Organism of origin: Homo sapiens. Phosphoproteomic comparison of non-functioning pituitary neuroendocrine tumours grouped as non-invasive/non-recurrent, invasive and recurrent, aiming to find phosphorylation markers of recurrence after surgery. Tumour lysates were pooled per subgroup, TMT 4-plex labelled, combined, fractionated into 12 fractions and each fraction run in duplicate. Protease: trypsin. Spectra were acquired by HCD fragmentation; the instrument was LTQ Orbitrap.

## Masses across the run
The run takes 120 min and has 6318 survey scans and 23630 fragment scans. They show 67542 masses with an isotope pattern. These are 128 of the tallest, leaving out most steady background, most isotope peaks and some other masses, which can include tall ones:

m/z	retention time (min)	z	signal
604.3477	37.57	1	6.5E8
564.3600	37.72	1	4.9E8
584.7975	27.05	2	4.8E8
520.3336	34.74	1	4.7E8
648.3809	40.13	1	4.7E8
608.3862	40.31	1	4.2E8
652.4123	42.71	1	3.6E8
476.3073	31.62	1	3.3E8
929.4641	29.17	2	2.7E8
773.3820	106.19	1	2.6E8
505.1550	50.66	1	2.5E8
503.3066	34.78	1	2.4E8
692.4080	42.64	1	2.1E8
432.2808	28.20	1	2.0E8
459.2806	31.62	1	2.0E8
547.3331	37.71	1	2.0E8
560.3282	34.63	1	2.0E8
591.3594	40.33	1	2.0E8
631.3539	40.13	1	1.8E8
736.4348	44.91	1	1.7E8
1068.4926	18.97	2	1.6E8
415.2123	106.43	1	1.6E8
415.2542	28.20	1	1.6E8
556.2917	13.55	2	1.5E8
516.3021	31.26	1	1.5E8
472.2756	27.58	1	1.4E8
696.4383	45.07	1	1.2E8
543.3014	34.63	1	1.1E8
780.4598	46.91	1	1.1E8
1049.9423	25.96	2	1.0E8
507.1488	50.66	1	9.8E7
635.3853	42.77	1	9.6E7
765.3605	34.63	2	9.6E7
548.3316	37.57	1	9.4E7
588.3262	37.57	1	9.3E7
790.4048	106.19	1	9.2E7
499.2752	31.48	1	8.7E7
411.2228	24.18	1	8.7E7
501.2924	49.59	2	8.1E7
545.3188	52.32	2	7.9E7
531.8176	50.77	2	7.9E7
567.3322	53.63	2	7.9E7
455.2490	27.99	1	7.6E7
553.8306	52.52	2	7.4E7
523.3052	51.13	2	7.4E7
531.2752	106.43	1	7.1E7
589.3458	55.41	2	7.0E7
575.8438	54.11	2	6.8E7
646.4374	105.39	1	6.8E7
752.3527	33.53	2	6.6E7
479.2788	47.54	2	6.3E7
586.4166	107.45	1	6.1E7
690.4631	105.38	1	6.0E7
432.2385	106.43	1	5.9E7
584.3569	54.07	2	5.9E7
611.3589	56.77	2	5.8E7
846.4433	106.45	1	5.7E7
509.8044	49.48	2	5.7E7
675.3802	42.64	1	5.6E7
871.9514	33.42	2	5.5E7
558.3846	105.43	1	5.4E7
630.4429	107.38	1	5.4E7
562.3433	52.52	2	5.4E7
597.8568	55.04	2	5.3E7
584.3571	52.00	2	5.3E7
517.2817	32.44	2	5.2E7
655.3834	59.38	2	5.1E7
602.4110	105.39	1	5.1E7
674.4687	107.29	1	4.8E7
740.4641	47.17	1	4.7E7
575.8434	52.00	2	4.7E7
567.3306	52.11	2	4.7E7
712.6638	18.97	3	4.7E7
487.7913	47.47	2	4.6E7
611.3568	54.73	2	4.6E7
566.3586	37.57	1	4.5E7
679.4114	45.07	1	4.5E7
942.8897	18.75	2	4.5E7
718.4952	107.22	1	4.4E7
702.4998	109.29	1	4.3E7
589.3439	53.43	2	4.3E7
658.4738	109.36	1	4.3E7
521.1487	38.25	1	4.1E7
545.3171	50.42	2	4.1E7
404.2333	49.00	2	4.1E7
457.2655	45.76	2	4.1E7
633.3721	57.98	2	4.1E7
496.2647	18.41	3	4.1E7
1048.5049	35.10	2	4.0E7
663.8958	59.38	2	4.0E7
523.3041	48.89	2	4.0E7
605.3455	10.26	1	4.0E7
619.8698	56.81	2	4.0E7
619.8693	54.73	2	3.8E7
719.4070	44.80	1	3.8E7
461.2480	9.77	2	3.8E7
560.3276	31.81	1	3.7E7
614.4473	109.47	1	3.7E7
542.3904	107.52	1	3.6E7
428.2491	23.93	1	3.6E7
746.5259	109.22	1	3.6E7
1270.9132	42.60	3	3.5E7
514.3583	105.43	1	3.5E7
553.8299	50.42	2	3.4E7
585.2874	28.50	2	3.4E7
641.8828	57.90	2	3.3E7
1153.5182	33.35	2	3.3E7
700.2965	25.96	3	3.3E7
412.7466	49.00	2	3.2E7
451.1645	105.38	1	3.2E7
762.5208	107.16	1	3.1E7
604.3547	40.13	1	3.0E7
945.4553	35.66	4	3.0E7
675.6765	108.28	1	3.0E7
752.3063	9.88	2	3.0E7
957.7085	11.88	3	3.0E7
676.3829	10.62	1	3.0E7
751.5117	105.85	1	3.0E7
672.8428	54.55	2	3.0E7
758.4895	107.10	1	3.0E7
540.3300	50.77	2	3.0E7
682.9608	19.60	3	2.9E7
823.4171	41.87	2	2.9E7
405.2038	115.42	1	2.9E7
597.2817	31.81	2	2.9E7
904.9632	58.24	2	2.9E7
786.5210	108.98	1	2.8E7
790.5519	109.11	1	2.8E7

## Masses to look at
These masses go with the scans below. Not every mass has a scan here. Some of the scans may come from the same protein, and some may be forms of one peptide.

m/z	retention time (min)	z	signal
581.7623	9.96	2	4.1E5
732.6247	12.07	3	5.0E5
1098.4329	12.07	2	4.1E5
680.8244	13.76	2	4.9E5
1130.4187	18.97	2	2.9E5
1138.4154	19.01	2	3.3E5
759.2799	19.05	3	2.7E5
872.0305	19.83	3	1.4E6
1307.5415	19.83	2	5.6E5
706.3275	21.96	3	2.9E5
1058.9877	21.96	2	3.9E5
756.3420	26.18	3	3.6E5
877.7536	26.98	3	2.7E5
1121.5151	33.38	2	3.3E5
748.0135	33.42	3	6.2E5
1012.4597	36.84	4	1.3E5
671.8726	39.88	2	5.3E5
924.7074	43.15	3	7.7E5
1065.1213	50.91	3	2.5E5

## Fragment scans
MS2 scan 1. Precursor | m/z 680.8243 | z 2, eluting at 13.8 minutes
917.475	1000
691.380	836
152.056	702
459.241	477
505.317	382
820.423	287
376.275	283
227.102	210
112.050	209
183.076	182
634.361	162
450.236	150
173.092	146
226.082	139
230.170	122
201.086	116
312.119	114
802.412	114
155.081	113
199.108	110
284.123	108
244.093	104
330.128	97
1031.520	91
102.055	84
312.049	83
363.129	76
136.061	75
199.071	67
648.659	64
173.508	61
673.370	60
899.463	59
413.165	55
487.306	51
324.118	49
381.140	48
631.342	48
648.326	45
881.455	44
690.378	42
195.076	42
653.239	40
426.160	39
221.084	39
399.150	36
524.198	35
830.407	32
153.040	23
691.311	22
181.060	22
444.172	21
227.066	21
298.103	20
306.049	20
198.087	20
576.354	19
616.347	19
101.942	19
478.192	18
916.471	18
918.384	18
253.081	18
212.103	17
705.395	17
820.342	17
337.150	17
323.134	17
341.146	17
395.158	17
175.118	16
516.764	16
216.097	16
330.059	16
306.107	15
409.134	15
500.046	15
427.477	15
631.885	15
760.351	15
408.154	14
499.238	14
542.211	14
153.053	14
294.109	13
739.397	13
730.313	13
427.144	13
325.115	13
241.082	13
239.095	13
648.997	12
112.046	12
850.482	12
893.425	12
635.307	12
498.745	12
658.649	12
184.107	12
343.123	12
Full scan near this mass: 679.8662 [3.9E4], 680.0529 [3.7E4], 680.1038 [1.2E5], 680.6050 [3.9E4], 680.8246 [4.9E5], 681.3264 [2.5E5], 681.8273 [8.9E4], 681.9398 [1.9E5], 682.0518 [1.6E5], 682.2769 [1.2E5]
Interpretation: EAENPEGEEK[+229.1629]
Reliability: 99%
Protein: Hepatoma-derived growth factor (HDGF, P51858)
Peak annotations:
102.055: a1
173.092: a2
183.076: b2-H2O
184.107: int(NP-CO)
199.108: int(PE-CO)
201.086: b2
212.103: int(NP)
216.097: int(EN-CO)
226.082: int(EN-H2O)
227.102: int(PE)
230.170: intact tag
244.093: int(EN)
284.123: int(PEG)
312.119: b3-H2O
323.134: int(ENP-H2O)
330.128: b3
341.146: int(ENP)
376.275: y1
413.165: int(PEGE)
426.160: b4-H2O
427.144: b4-NH3
444.172: b4
450.236: y6-H2O^2+
459.241: y6^2+
487.306: y2-H2O
505.317: y2
524.198: b5-NH3
542.211: int(PEGEE)
616.347: y3-H2O
634.361: y3
653.239: b6-NH3
673.370: y4-H2O
691.380: y4
802.412: y5-H2O
820.423: y5
899.463: y6-H2O
917.475: y6
1031.520: y7

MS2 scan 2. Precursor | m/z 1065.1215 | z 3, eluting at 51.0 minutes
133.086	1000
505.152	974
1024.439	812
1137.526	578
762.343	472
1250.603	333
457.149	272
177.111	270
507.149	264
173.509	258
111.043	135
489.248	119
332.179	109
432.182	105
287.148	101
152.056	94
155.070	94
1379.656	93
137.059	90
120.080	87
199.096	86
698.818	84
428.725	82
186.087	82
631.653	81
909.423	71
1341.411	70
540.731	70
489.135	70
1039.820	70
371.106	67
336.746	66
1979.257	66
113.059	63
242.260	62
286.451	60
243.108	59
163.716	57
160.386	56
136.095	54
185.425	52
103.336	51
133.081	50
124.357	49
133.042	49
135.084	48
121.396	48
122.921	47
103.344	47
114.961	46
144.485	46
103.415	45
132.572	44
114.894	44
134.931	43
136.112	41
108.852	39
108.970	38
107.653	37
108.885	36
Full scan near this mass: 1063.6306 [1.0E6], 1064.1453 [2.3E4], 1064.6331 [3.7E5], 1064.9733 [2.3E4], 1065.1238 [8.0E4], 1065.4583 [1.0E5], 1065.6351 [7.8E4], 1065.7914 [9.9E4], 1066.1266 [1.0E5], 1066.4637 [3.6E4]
Interpretation: [+229.1629]-GSDASDFDLLETQSAC[+57.0215]SDTSESSAAGGQGN
Reliability: 90%
Protein: Microtubule-actin cross-linking factor 1, isoforms 6/7 (MACF1, O94854)
Peak annotations:
120.080: Imm-F
133.042: Imm-C(cam)
186.087: int(AGG)
243.108: int(GGQ)
432.182: y5
489.248: b3
762.343: b6
909.423: b7
1024.439: b8
1137.526: b9
1250.603: b10
1379.656: b11

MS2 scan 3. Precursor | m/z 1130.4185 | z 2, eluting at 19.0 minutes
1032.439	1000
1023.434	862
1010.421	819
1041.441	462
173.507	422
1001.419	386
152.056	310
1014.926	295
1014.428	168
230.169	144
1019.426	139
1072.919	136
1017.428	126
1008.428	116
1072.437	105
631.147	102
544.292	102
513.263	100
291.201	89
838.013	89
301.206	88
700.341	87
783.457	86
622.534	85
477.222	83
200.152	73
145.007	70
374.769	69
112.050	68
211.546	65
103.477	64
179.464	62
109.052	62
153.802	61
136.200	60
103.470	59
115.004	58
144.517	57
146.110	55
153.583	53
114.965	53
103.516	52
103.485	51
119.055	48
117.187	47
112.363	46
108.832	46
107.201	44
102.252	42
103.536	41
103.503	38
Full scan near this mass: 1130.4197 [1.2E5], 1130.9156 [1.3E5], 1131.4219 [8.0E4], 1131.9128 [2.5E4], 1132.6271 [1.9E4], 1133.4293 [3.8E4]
Interpretation: [+229.1629]-AENS[+79.9663]S[+79.9663]NEEETSSEGNMR
Reliability: 45%
Competing matches: [+229.1629]-AENS[+79.9663]SNEEETS[+79.9663]SEGNMR, 10%; [+229.1629]-AENS[+79.9663]SNEEETSS[+79.9663]EGNMR, 10%; [+229.1629]-AENSS[+79.9663]NEEETS[+79.9663]SEGNMR, 5%
Protein: SPARC-like protein 1 (SPARCL1, Q14515), if the peptide is right
Peak annotations for the leading candidate:
230.169: intact tag
301.206: b1
477.222: y4
544.292: b3
1010.421: y9

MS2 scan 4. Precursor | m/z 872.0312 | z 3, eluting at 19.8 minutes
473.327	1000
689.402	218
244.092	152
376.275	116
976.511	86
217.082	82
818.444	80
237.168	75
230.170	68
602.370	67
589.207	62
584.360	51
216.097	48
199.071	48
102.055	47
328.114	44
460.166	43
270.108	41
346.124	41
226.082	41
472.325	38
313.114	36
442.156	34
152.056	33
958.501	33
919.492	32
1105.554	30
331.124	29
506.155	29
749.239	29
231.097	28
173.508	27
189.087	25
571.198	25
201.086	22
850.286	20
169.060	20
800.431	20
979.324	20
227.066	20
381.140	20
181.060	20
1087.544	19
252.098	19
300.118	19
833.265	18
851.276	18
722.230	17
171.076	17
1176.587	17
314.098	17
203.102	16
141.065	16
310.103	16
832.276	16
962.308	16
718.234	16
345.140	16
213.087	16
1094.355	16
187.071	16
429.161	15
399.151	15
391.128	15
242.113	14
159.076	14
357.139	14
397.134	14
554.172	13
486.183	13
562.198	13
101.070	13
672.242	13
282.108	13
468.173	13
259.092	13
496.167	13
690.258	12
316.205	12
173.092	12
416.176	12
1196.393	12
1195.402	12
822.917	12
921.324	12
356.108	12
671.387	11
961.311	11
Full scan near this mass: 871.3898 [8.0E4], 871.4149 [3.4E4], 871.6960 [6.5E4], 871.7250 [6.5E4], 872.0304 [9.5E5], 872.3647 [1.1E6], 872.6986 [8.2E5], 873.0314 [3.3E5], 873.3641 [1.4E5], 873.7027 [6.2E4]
Interpretation: NESEEC[+57.0215]TEDTDQAEGTESEPK[+229.1629]
Reliability: 99%
Protein: Zinc finger and BTB domain-containing protein 20 (ZBTB20, Q9HC78)
Peak annotations:
101.070: Imm-Q
102.055: Imm-E
141.065: int(GT-H2O)
159.076: int(GT)
169.060: int(EG-H2O)
173.092: int(AE-CO)
187.071: int(EG)
189.087: int(ES-CO)
199.071: int(ES-H2O)
201.086: int(AE)
203.102: int(TE-CO)
213.087: int(TE-H2O)
216.097: a2
217.082: int(ES)
226.082: b2-H2O
227.066: b2-NH3
230.170: intact tag
231.097: int(TE)
237.168: y2^2+
244.092: b2
259.092: int(EE)
313.114: b3-H2O
314.098: b3-NH3
328.114: int(ESE-H2O)
331.124: b3
345.140: int(TDQ)
346.124: int(ESE)
376.275: y1
391.128: int(EC[+57.0215]T)
416.176: int(TDQA)
442.156: b4-H2O
460.166: b4
473.327: y2
506.155: int(SEEC[+57.0215])
571.198: b5-H2O
584.360: y3-H2O
589.207: b5
602.370: y3
671.387: y4-H2O
689.402: y4
749.239: b6
800.431: y5-H2O
818.444: y5
832.276: b7-H2O
833.265: b7-NH3
850.286: b7
919.492: y6
958.501: y7-H2O
961.311: b8-H2O
962.308: b8-NH3
976.511: y7
979.324: b8
1087.544: y8-H2O
1094.355: b9
1105.554: y8
1176.587: y9
1195.402: b10

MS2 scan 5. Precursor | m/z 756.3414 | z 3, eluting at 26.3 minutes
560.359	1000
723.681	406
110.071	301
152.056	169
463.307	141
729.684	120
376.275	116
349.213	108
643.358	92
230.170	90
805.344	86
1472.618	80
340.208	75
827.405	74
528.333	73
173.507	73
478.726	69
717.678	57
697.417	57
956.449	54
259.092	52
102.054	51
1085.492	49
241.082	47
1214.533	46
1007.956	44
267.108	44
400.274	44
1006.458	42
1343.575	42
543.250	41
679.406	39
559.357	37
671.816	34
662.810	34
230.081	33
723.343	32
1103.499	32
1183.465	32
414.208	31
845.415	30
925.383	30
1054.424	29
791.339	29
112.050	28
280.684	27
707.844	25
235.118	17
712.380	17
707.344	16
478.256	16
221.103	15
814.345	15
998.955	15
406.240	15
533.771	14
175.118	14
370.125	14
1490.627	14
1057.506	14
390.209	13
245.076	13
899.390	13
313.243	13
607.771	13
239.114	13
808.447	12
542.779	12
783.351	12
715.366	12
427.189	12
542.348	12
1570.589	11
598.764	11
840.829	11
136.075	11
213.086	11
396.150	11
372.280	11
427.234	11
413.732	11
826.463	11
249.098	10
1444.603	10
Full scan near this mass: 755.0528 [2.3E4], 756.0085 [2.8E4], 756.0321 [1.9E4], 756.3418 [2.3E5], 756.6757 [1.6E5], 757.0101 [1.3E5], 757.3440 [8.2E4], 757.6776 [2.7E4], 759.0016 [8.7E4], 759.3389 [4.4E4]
Interpretation: [+229.1629]-GLQDS[+79.9663]DEEEEEHPSK[+229.1629]
Reliability: 99%
Protein: Nuclear pore complex protein Nup98-Nup96 (NUP98, P52948)
Peak annotations:
102.054: Imm-E
110.071: Imm-H
230.170: intact tag
235.118: int(HP)
239.114: int(EH-CO)
241.082: int(EE-H2O)
245.076: int(DE)
249.098: int(EH-H2O)
259.092: int(EE)
267.108: int(EH)
280.684: y3^2+
340.208: y4-H2O^2+
349.213: y4^2+
372.280: a2
376.275: y1
396.150: int(EEH)
400.274: b2
413.732: y5^2+
463.307: y2
478.256: y6^2+
528.333: b3
533.771: y7-H2O^2+
542.348: y3-H2O
542.779: y7^2+
560.359: y3
643.358: b4
662.810: y9-H2O^2+
671.816: y9^2+
679.406: y4-H2O
697.417: y4
712.380: b5-H3PO4
723.681: precursor-H3PO4^3+
805.344: b12-H3PO4^2+
808.447: y5-H2O
826.463: y5
827.405: b6-H3PO4
925.383: b6
956.449: b7-H3PO4
1054.424: b7
1085.492: b8-H3PO4
1183.465: b8
1214.533: b9-H3PO4
1343.575: b10-H3PO4
1472.618: b11-H3PO4
1570.589: b11

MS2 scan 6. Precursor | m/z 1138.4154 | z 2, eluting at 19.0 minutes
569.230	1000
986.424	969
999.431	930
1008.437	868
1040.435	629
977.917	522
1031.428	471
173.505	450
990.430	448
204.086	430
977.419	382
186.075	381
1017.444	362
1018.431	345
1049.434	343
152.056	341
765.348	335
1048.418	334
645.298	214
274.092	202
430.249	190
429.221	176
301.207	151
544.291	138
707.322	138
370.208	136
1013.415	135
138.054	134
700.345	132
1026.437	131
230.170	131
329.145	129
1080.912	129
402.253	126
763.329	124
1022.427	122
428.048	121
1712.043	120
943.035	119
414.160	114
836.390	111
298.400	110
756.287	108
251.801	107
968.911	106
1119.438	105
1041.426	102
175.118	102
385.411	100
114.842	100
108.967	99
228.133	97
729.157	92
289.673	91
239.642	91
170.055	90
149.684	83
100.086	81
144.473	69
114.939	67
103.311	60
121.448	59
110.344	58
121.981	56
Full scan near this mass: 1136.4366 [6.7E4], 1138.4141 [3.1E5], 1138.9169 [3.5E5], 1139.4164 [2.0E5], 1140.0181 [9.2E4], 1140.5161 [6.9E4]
Interpretation: [+229.1629]-AENS[+79.9663]SNEEETS[+79.9663]SEGNM[+15.9949]R
Reliability: 15%
Competing matches: [+229.1629]-AENS[+79.9663]SNEEETSS[+79.9663]EGNM[+15.9949]R, 15%; [+229.1629]-AENS[+79.9663]SNEEET[+79.9663]SSEGNM[+15.9949]R, 15%; [+229.1629]-AENSS[+79.9663]NEEETS[+79.9663]SEGNM[+15.9949]R, 10%
Protein: SPARC-like protein 1 (SPARCL1, Q14515), if the peptide is right
Peak annotations for the leading candidate:
175.118: y1
230.170: intact tag
301.207: b1
402.253: a2
429.221: y4-CH4SO
430.249: b2
544.291: b3
569.230: y10-H3PO4^2+
645.298: y6-CH4SO
700.345: b5-H3PO4

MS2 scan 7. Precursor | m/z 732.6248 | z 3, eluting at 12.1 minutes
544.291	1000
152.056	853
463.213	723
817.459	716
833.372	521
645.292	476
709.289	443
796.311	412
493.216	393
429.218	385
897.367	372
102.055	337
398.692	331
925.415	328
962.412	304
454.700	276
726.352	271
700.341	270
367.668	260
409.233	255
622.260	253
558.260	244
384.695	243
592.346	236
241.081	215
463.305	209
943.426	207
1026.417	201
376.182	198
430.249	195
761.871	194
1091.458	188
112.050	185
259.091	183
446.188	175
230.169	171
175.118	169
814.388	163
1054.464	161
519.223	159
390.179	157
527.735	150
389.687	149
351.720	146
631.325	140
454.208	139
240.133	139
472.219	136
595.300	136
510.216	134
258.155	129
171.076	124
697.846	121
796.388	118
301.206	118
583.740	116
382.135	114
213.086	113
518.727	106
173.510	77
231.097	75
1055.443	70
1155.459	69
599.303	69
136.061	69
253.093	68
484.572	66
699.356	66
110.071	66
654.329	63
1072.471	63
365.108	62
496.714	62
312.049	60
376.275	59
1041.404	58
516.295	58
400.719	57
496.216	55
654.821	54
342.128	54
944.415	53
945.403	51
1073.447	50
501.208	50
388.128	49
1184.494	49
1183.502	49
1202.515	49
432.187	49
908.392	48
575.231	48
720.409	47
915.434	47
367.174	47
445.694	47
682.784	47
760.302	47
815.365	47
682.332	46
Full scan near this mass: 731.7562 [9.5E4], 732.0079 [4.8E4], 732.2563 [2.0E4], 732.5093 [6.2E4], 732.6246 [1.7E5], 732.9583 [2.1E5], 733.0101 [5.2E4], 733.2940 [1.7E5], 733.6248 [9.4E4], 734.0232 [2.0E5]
Interpretation: [+229.1629]-AENSS[+79.9663]NEEETSSEGNM[+15.9949]R
Reliability: 95%
Protein: SPARC-like protein 1 (SPARCL1, Q14515)
Peak annotations:
102.055: Imm-E
175.118: y1
230.169: intact tag
258.155: y2-CH4SO
301.206: b1
429.218: y4-CH4SO
430.249: b2
493.216: y4
516.295: a3
544.291: b3
558.260: y5-CH4SO
622.260: y5
631.325: b4
645.292: y6-CH4SO
700.341: b5-H3PO4
709.289: y6
796.311: y7
814.388: b6-H3PO4
833.372: y8-CH4SO
897.367: y8
943.426: b7-H3PO4
962.412: y9-CH4SO
1026.417: y9
1041.404: b7
1072.471: b8-H3PO4
1091.458: y10-CH4SO
1155.459: y10

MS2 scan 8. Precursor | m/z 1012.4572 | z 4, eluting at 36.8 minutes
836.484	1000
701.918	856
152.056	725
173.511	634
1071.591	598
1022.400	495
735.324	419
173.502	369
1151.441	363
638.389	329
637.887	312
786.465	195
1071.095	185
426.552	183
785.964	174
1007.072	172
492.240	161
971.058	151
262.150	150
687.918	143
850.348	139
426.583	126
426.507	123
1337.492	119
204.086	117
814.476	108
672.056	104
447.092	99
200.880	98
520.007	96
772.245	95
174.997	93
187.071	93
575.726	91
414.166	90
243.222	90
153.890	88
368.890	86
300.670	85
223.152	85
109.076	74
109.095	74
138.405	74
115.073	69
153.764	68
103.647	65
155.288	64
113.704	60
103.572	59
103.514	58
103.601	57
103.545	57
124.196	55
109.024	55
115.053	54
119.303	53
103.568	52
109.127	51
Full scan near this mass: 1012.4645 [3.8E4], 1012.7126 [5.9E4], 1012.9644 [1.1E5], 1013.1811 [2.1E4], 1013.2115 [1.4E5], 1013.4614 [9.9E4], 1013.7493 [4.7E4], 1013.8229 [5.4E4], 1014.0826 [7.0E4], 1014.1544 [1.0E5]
Interpretation: [+229.1629]-LSESSALK[+229.1629]QPATPTAAESS[+79.9663]EGEGEEGDDGGETESR
Reliability: 45%
Competing matches: [+229.1629]-LSESSALK[+229.1629]QPATPTAAES[+79.9663]SEGEGEEGDDGGETESR, 45%
Protein: ATPase WRNIP1 (WRNIP1, Q96S55)
Peak annotations for the leading candidate:
187.071: int(EG)
262.150: y2
492.240: y4
637.887: b8^2+
638.389: b8^2+ 13C
701.918: b9^2+
735.324: y7
785.964: b11^2+
786.465: b11^2+ 13C
836.484: b12^2+
850.348: y8
971.058: b15^2+
1022.400: y10
1071.095: b17^2+
1151.441: y11

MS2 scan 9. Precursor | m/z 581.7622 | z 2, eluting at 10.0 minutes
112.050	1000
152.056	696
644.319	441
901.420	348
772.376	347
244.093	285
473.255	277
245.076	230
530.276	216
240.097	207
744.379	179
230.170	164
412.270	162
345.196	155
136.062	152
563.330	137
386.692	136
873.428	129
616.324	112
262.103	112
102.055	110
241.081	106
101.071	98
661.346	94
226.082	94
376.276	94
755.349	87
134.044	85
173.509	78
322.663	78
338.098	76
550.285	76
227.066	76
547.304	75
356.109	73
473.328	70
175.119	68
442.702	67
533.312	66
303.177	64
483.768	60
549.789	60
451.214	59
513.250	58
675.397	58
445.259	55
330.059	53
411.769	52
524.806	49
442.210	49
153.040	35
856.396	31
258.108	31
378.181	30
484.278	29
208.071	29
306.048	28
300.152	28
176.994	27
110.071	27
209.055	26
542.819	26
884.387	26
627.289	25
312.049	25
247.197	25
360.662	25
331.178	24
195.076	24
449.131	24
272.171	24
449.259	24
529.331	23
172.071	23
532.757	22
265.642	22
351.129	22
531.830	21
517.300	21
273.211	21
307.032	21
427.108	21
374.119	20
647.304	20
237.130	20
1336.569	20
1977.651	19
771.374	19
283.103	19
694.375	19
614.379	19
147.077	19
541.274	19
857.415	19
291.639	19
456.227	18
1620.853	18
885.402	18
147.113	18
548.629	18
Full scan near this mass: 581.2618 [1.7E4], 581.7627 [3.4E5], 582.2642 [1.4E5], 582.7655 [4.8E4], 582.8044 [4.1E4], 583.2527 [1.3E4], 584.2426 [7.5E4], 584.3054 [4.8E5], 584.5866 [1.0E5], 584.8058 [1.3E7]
Interpretation: [+229.1629]-DQGNQEQD
Reliability: 99%
Protein: SPARC-like protein 1 (SPARCL1, Q14515)
Peak annotations:
101.071: Imm-Q
102.055: Imm-E
134.044: y1
230.170: intact tag
244.093: y2-H2O
245.076: y2-NH3
262.103: y2
345.196: b1
374.119: y3-NH3
445.259: a2
456.227: b2-NH3
473.255: b2
513.250: b3-NH3
530.276: b3
616.324: a4
627.289: b4-NH3
644.319: b4
744.379: a5
755.349: b5-NH3
772.376: b5
873.428: a6
884.387: b6-NH3
901.420: b6

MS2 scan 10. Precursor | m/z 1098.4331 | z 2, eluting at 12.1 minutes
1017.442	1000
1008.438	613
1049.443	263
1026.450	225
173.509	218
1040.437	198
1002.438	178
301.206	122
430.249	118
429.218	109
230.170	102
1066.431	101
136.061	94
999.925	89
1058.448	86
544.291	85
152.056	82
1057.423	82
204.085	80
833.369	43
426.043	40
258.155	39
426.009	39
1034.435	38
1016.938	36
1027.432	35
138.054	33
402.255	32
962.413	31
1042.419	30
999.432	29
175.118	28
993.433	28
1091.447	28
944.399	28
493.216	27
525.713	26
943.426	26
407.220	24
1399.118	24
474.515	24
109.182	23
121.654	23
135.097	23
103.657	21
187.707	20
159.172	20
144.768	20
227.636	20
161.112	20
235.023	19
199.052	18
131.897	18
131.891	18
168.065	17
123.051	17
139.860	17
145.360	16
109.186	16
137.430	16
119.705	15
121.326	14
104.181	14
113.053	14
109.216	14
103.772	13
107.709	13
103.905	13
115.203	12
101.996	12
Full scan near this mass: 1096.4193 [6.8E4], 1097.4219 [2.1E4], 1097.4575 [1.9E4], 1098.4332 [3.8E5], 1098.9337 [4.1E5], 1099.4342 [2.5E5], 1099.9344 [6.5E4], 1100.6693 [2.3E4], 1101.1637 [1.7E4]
Interpretation: [+229.1629]-AENSS[+79.9663]NEEETSSEGNM[+15.9949]R
Reliability: 40%
Competing matches: [+229.1629]-AENS[+79.9663]SNEEETSSEGNM[+15.9949]R, 30%; [+229.1629]-AENSSNEEETS[+79.9663]SEGNM[+15.9949]R, 5%; [+229.1629]-AENSSNEEETSS[+79.9663]EGNM[+15.9949]R, 5%
Protein: SPARC-like protein 1 (SPARCL1, Q14515)
Peak annotations for the leading candidate:
175.118: y1
230.170: intact tag
258.155: y2-CH4SO
301.206: b1
402.255: a2
429.218: y4-CH4SO
430.249: b2
493.216: y4
544.291: b3
833.369: y8-CH4SO
943.426: b7-H3PO4
962.413: y9-CH4SO
1049.443: precursor-H3PO4^2+
1066.431: precursor-CH4SO^2+

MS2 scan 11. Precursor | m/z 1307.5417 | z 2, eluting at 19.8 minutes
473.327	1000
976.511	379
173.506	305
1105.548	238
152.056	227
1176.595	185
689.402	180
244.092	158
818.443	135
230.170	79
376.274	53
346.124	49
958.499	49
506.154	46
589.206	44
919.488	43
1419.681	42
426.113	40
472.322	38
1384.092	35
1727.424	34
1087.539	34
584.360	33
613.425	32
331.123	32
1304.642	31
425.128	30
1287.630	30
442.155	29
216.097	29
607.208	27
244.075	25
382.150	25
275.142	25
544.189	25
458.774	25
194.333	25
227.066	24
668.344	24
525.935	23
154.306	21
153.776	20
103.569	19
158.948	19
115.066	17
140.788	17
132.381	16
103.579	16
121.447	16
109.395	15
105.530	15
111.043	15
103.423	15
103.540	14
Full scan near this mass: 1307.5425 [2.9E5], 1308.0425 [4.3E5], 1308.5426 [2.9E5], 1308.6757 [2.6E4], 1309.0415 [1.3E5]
Same neutral mass as scan 4, at another charge and at about the same time. Recurring here: scan 4's y1, y2, y4, y5, y6, y7, y8 and y9.
Interpretation: NESEEC[+57.0215]TEDTDQAEGTESEPK[+229.1629]
Reliability: 99%
Protein: Zinc finger and BTB domain-containing protein 20 (ZBTB20, Q9HC78)
Peak annotations:
216.097: a2
227.066: b2-NH3
230.170: intact tag
244.092: b2
331.123: b3
346.124: int(ESE)
376.274: y1
442.155: b4-H2O
473.327: y2
506.154: int(SEEC[+57.0215])
584.360: y3-H2O
589.206: b5
689.402: y4
818.443: y5
919.488: y6
958.499: y7-H2O
976.511: y7
1087.539: y8-H2O
1105.548: y8
1176.595: y9
1287.630: y10-NH3
1304.642: y10
1419.681: y11

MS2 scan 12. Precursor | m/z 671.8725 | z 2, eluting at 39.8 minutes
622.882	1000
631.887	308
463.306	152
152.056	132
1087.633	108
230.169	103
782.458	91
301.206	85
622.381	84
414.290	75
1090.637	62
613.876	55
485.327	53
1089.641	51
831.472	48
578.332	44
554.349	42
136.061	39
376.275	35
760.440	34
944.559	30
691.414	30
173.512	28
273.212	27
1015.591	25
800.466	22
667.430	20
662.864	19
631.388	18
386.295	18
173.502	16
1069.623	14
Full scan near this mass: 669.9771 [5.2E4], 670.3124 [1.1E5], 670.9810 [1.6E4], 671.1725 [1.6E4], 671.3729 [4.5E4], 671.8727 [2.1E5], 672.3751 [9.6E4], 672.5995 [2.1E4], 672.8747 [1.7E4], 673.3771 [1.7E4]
Interpretation: [+229.1629]-ALAS[+79.9663]IDSK[+229.1629]
Reliability: 99%
Protein: Vinculin (VCL, P18206)
Peak annotations:
230.169: intact tag
273.212: a1
301.206: b1
376.275: y1
386.295: a2
414.290: b2
463.306: y2
485.327: b3
554.349: b4-H3PO4
578.332: y3
622.882: precursor-H3PO4^2+
662.864: precursor-H2O^2+
667.430: b5-H3PO4
691.414: y4
760.440: y5-H3PO4
782.458: b6-H3PO4
831.472: y6-H3PO4
944.559: y7-H3PO4

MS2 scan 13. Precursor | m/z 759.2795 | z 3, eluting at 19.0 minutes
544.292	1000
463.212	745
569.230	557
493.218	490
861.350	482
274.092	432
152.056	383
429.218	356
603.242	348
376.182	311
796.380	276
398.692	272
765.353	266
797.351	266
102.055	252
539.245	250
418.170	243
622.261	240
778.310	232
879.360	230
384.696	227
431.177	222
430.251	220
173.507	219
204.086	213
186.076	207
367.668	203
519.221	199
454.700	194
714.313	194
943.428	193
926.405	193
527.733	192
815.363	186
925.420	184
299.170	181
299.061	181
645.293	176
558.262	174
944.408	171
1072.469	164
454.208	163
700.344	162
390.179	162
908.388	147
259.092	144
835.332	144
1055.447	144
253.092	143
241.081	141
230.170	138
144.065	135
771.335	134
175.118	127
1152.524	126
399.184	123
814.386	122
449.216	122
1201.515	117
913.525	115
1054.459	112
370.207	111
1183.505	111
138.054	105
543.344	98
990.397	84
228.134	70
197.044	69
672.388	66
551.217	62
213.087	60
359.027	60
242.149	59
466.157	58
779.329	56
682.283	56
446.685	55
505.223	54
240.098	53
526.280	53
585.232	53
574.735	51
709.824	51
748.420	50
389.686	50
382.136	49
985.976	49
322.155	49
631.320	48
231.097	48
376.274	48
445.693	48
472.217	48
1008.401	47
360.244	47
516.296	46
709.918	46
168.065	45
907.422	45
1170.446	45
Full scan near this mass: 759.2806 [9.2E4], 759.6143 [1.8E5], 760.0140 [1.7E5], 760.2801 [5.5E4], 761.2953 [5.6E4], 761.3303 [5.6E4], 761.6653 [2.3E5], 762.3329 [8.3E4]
Interpretation: [+229.1629]-AENSS[+79.9663]NEEETS[+79.9663]SEGNM[+15.9949]R
Reliability: 45%
Competing matches: [+229.1629]-AENSS[+79.9663]NEEETSS[+79.9663]EGNM[+15.9949]R, 45%
Protein: SPARC-like protein 1 (SPARCL1, Q14515)
Peak annotations for the leading candidate:
102.055: Imm-E
175.118: y1
230.170: intact tag
322.155: y2
429.218: y4-CH4SO
430.251: b2
493.218: y4
516.296: a3
526.280: b3-H2O
544.292: b3
558.262: y5-CH4SO
569.230: y10-H3PO4^2+
622.261: y5
631.320: b4
645.293: y6-CH4SO
700.344: b5-H3PO4
778.310: y7-H3PO4
814.386: b6-H3PO4
879.360: y8-H3PO4
943.428: b7-H3PO4
1008.401: y9-H3PO4
1072.469: b8-H3PO4
1170.446: b8
1201.515: b9-H3PO4

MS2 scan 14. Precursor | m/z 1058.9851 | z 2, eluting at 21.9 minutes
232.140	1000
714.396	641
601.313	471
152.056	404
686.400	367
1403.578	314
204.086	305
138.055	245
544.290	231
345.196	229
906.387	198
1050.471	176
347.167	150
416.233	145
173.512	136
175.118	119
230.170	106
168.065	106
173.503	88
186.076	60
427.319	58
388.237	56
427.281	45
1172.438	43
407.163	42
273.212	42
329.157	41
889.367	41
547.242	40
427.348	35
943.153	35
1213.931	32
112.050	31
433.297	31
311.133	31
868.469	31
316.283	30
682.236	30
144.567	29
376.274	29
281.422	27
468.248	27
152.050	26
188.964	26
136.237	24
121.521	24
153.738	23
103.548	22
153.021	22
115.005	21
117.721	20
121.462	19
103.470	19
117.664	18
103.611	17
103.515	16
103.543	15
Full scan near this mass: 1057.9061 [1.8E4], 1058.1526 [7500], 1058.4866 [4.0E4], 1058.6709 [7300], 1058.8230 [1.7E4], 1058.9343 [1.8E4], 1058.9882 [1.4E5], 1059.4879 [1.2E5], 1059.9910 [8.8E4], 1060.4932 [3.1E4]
Interpretation: [+229.1629]-DAQGLPGGGGGDNSGTAEN[+0.9840]GR
Reliability: 99%
Protein: R3H domain-containing protein 2 (R3HDM2, Q9Y2K5)
Peak annotations:
175.118: y1
230.170: intact tag
232.140: y2
329.157: y3-H2O
345.196: b1
347.167: y3
388.237: a2
416.233: b2
544.290: b3
547.242: y5
601.313: b4
686.400: a5
714.396: b5
868.469: b7
889.367: y9-NH3
906.387: y9
1050.471: precursor-NH3^2+
1403.578: y16

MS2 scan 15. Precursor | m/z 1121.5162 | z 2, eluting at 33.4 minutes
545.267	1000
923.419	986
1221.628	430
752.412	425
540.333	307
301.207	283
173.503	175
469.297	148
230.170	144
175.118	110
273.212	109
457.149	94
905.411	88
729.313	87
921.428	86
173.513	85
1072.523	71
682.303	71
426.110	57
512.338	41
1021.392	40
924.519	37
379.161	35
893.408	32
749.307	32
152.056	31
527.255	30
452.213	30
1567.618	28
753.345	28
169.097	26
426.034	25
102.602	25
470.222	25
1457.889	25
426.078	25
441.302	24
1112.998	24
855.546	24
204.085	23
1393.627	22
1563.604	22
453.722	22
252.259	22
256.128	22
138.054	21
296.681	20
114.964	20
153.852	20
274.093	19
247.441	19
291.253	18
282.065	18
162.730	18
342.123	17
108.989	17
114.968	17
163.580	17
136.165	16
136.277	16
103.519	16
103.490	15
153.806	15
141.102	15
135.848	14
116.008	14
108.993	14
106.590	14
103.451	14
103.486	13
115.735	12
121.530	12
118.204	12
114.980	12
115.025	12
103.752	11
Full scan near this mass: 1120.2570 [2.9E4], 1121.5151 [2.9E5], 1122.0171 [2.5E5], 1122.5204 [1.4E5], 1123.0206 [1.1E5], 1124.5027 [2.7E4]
Interpretation: [+229.1629]-APAAPDPASVDPPS[+79.9663]DPSADR
Reliability: 90%
Protein: APC membrane recruitment protein 2 (AMER2, Q8N7J2)
Peak annotations:
141.102: int(PA-CO)
169.097: int(PA)
175.118: y1
230.170: intact tag
256.128: int(PAS)
273.212: a1
301.207: b1
441.302: a3
452.213: int(PAAPD)
469.297: b3
470.222: int(PASVD)
512.338: a4
527.255: y5-H2O
540.333: b4
545.267: y5
729.313: y7-H3PO4
752.412: b6
923.419: y9-H3PO4
1021.392: y9
1072.523: precursor-H3PO4^2+
1112.998: precursor-NH3^2+
1221.628: b11

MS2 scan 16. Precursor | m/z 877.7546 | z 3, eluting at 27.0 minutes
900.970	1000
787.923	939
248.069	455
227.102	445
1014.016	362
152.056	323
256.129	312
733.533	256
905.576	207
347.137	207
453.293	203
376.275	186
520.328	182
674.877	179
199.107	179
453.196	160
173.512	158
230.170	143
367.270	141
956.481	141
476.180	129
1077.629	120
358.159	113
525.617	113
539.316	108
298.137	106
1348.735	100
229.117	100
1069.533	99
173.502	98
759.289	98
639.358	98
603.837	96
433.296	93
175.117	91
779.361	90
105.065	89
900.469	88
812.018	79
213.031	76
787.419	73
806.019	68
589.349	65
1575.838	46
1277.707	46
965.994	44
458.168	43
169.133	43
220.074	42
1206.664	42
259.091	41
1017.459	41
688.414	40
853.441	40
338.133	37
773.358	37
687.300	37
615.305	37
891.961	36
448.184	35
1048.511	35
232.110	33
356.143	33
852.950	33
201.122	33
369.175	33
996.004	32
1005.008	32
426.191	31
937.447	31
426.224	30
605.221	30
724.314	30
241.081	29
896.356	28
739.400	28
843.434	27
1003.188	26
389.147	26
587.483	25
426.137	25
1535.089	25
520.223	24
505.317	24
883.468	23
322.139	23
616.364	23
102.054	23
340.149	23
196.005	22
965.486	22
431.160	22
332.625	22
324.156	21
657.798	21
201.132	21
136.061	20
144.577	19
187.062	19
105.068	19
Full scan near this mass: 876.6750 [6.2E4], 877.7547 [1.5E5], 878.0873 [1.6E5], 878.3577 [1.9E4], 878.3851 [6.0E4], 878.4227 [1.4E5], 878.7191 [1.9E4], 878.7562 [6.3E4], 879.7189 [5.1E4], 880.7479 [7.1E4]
Interpretation: SC[+57.0215]VEEPEPEPEAAEGDGDK[+229.1629]K[+229.1629]
Reliability: 99%
Protein: Hepatoma-derived growth factor (HDGF, P51858)
Peak annotations:
102.054: Imm-E
199.107: int(EP-CO)
201.122: int(VE-CO)
220.074: a2
227.102: int(EP)
229.117: int(VE)
230.170: intact tag
241.081: int(EE-H2O)
248.069: b2
259.091: int(EE)
298.137: int(PEA)
324.156: int(PEP)
338.133: int(EEP-H2O)
340.149: int(VEE-H2O)
347.137: b3
356.143: int(EEP)
358.159: int(VEE)
367.270: y2^2+
369.175: int(PEAA)
376.275: y1
389.147: int(C[+57.0215]VE)
448.184: a4
453.196: int(EPEP)
453.293: y4^2+
458.168: b4-H2O
476.180: b4
539.316: y6^2+
603.837: y7^2+
605.221: b5
639.358: y8^2+
674.877: y9^2+
733.533: y2
739.400: y10^2+
787.923: y11^2+
843.434: y12-H2O^2+
891.961: y13-H2O^2+
900.970: y13^2+
905.576: y4
956.481: y14-H2O^2+
965.486: y14^2+
965.994: y14^2+ 13C
1005.008: y15-H2O^2+
1014.016: y15^2+
1069.533: y16-H2O^2+
1077.629: y6
1206.664: y7
1277.707: y8
1348.735: y9

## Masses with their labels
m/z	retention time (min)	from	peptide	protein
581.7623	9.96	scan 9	[+229.1629]-DQGNQEQD	SPARCL1
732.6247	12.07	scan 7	[+229.1629]-AENSS[+79.9663]NEEETSSEGNM[+15.9949]R	SPARCL1
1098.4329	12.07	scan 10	[+229.1629]-AENSS[+79.9663]NEEETSSEGNM[+15.9949]R (site uncertain)	SPARCL1
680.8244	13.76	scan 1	EAENPEGEEK[+229.1629]	HDGF
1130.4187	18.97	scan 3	[+229.1629]-AENS[+79.9663]S[+79.9663]NEEETSSEGNMR (only a guess)	SPARCL1, if the peptide is right
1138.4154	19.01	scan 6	[+229.1629]-AENS[+79.9663]SNEEETS[+79.9663]SEGNM[+15.9949]R (only a guess)	SPARCL1, if the peptide is right
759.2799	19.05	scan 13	[+229.1629]-AENSS[+79.9663]NEEETS[+79.9663]SEGNM[+15.9949]R (site uncertain)	SPARCL1
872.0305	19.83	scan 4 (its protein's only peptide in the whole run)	NESEEC[+57.0215]TEDTDQAEGTESEPK[+229.1629]	ZBTB20 (rests on one peptide)
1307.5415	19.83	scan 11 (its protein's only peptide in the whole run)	NESEEC[+57.0215]TEDTDQAEGTESEPK[+229.1629]	ZBTB20 (rests on one peptide)
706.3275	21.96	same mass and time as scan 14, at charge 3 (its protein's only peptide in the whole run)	[+229.1629]-DAQGLPGGGGGDNSGTAEN[+0.9840]GR	R3HDM2 (rests on one peptide)
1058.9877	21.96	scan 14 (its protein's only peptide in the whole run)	[+229.1629]-DAQGLPGGGGGDNSGTAEN[+0.9840]GR	R3HDM2 (rests on one peptide)
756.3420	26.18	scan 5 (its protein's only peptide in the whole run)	[+229.1629]-GLQDS[+79.9663]DEEEEEHPSK[+229.1629]	NUP98 (rests on one peptide)
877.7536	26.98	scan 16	SC[+57.0215]VEEPEPEPEAAEGDGDK[+229.1629]K[+229.1629]	HDGF
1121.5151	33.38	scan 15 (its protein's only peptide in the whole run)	[+229.1629]-APAAPDPASVDPPS[+79.9663]DPSADR	AMER2 (rests on one peptide)
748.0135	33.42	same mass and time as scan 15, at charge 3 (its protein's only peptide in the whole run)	[+229.1629]-APAAPDPASVDPPS[+79.9663]DPSADR	AMER2 (rests on one peptide)
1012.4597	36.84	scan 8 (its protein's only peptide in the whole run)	[+229.1629]-LSESSALK[+229.1629]QPATPTAAESS[+79.9663]EGEGEEGDDGGETESR (site uncertain)	WRNIP1 (rests on one peptide)
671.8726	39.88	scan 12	[+229.1629]-ALAS[+79.9663]IDSK[+229.1629]	VCL
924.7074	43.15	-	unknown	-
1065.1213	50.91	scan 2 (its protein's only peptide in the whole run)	[+229.1629]-GSDASDFDLLETQSAC[+57.0215]SDTSESSAAGGQGN	MACF1 (rests on one peptide)

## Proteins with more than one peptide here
- Scans 1 and 16: 2 peptides of Hepatoma-derived growth factor (HDGF, P51858). These scans cover residues 107-126 and 171-180 of its 240 residues.
- Scans 7, 9, 10 and 13: 2 peptides of SPARC-like protein 1 (SPARCL1, Q14515). These scans cover residues 187-194 and 410-426 of its 664 residues. Scans 3 and 6 may belong here too.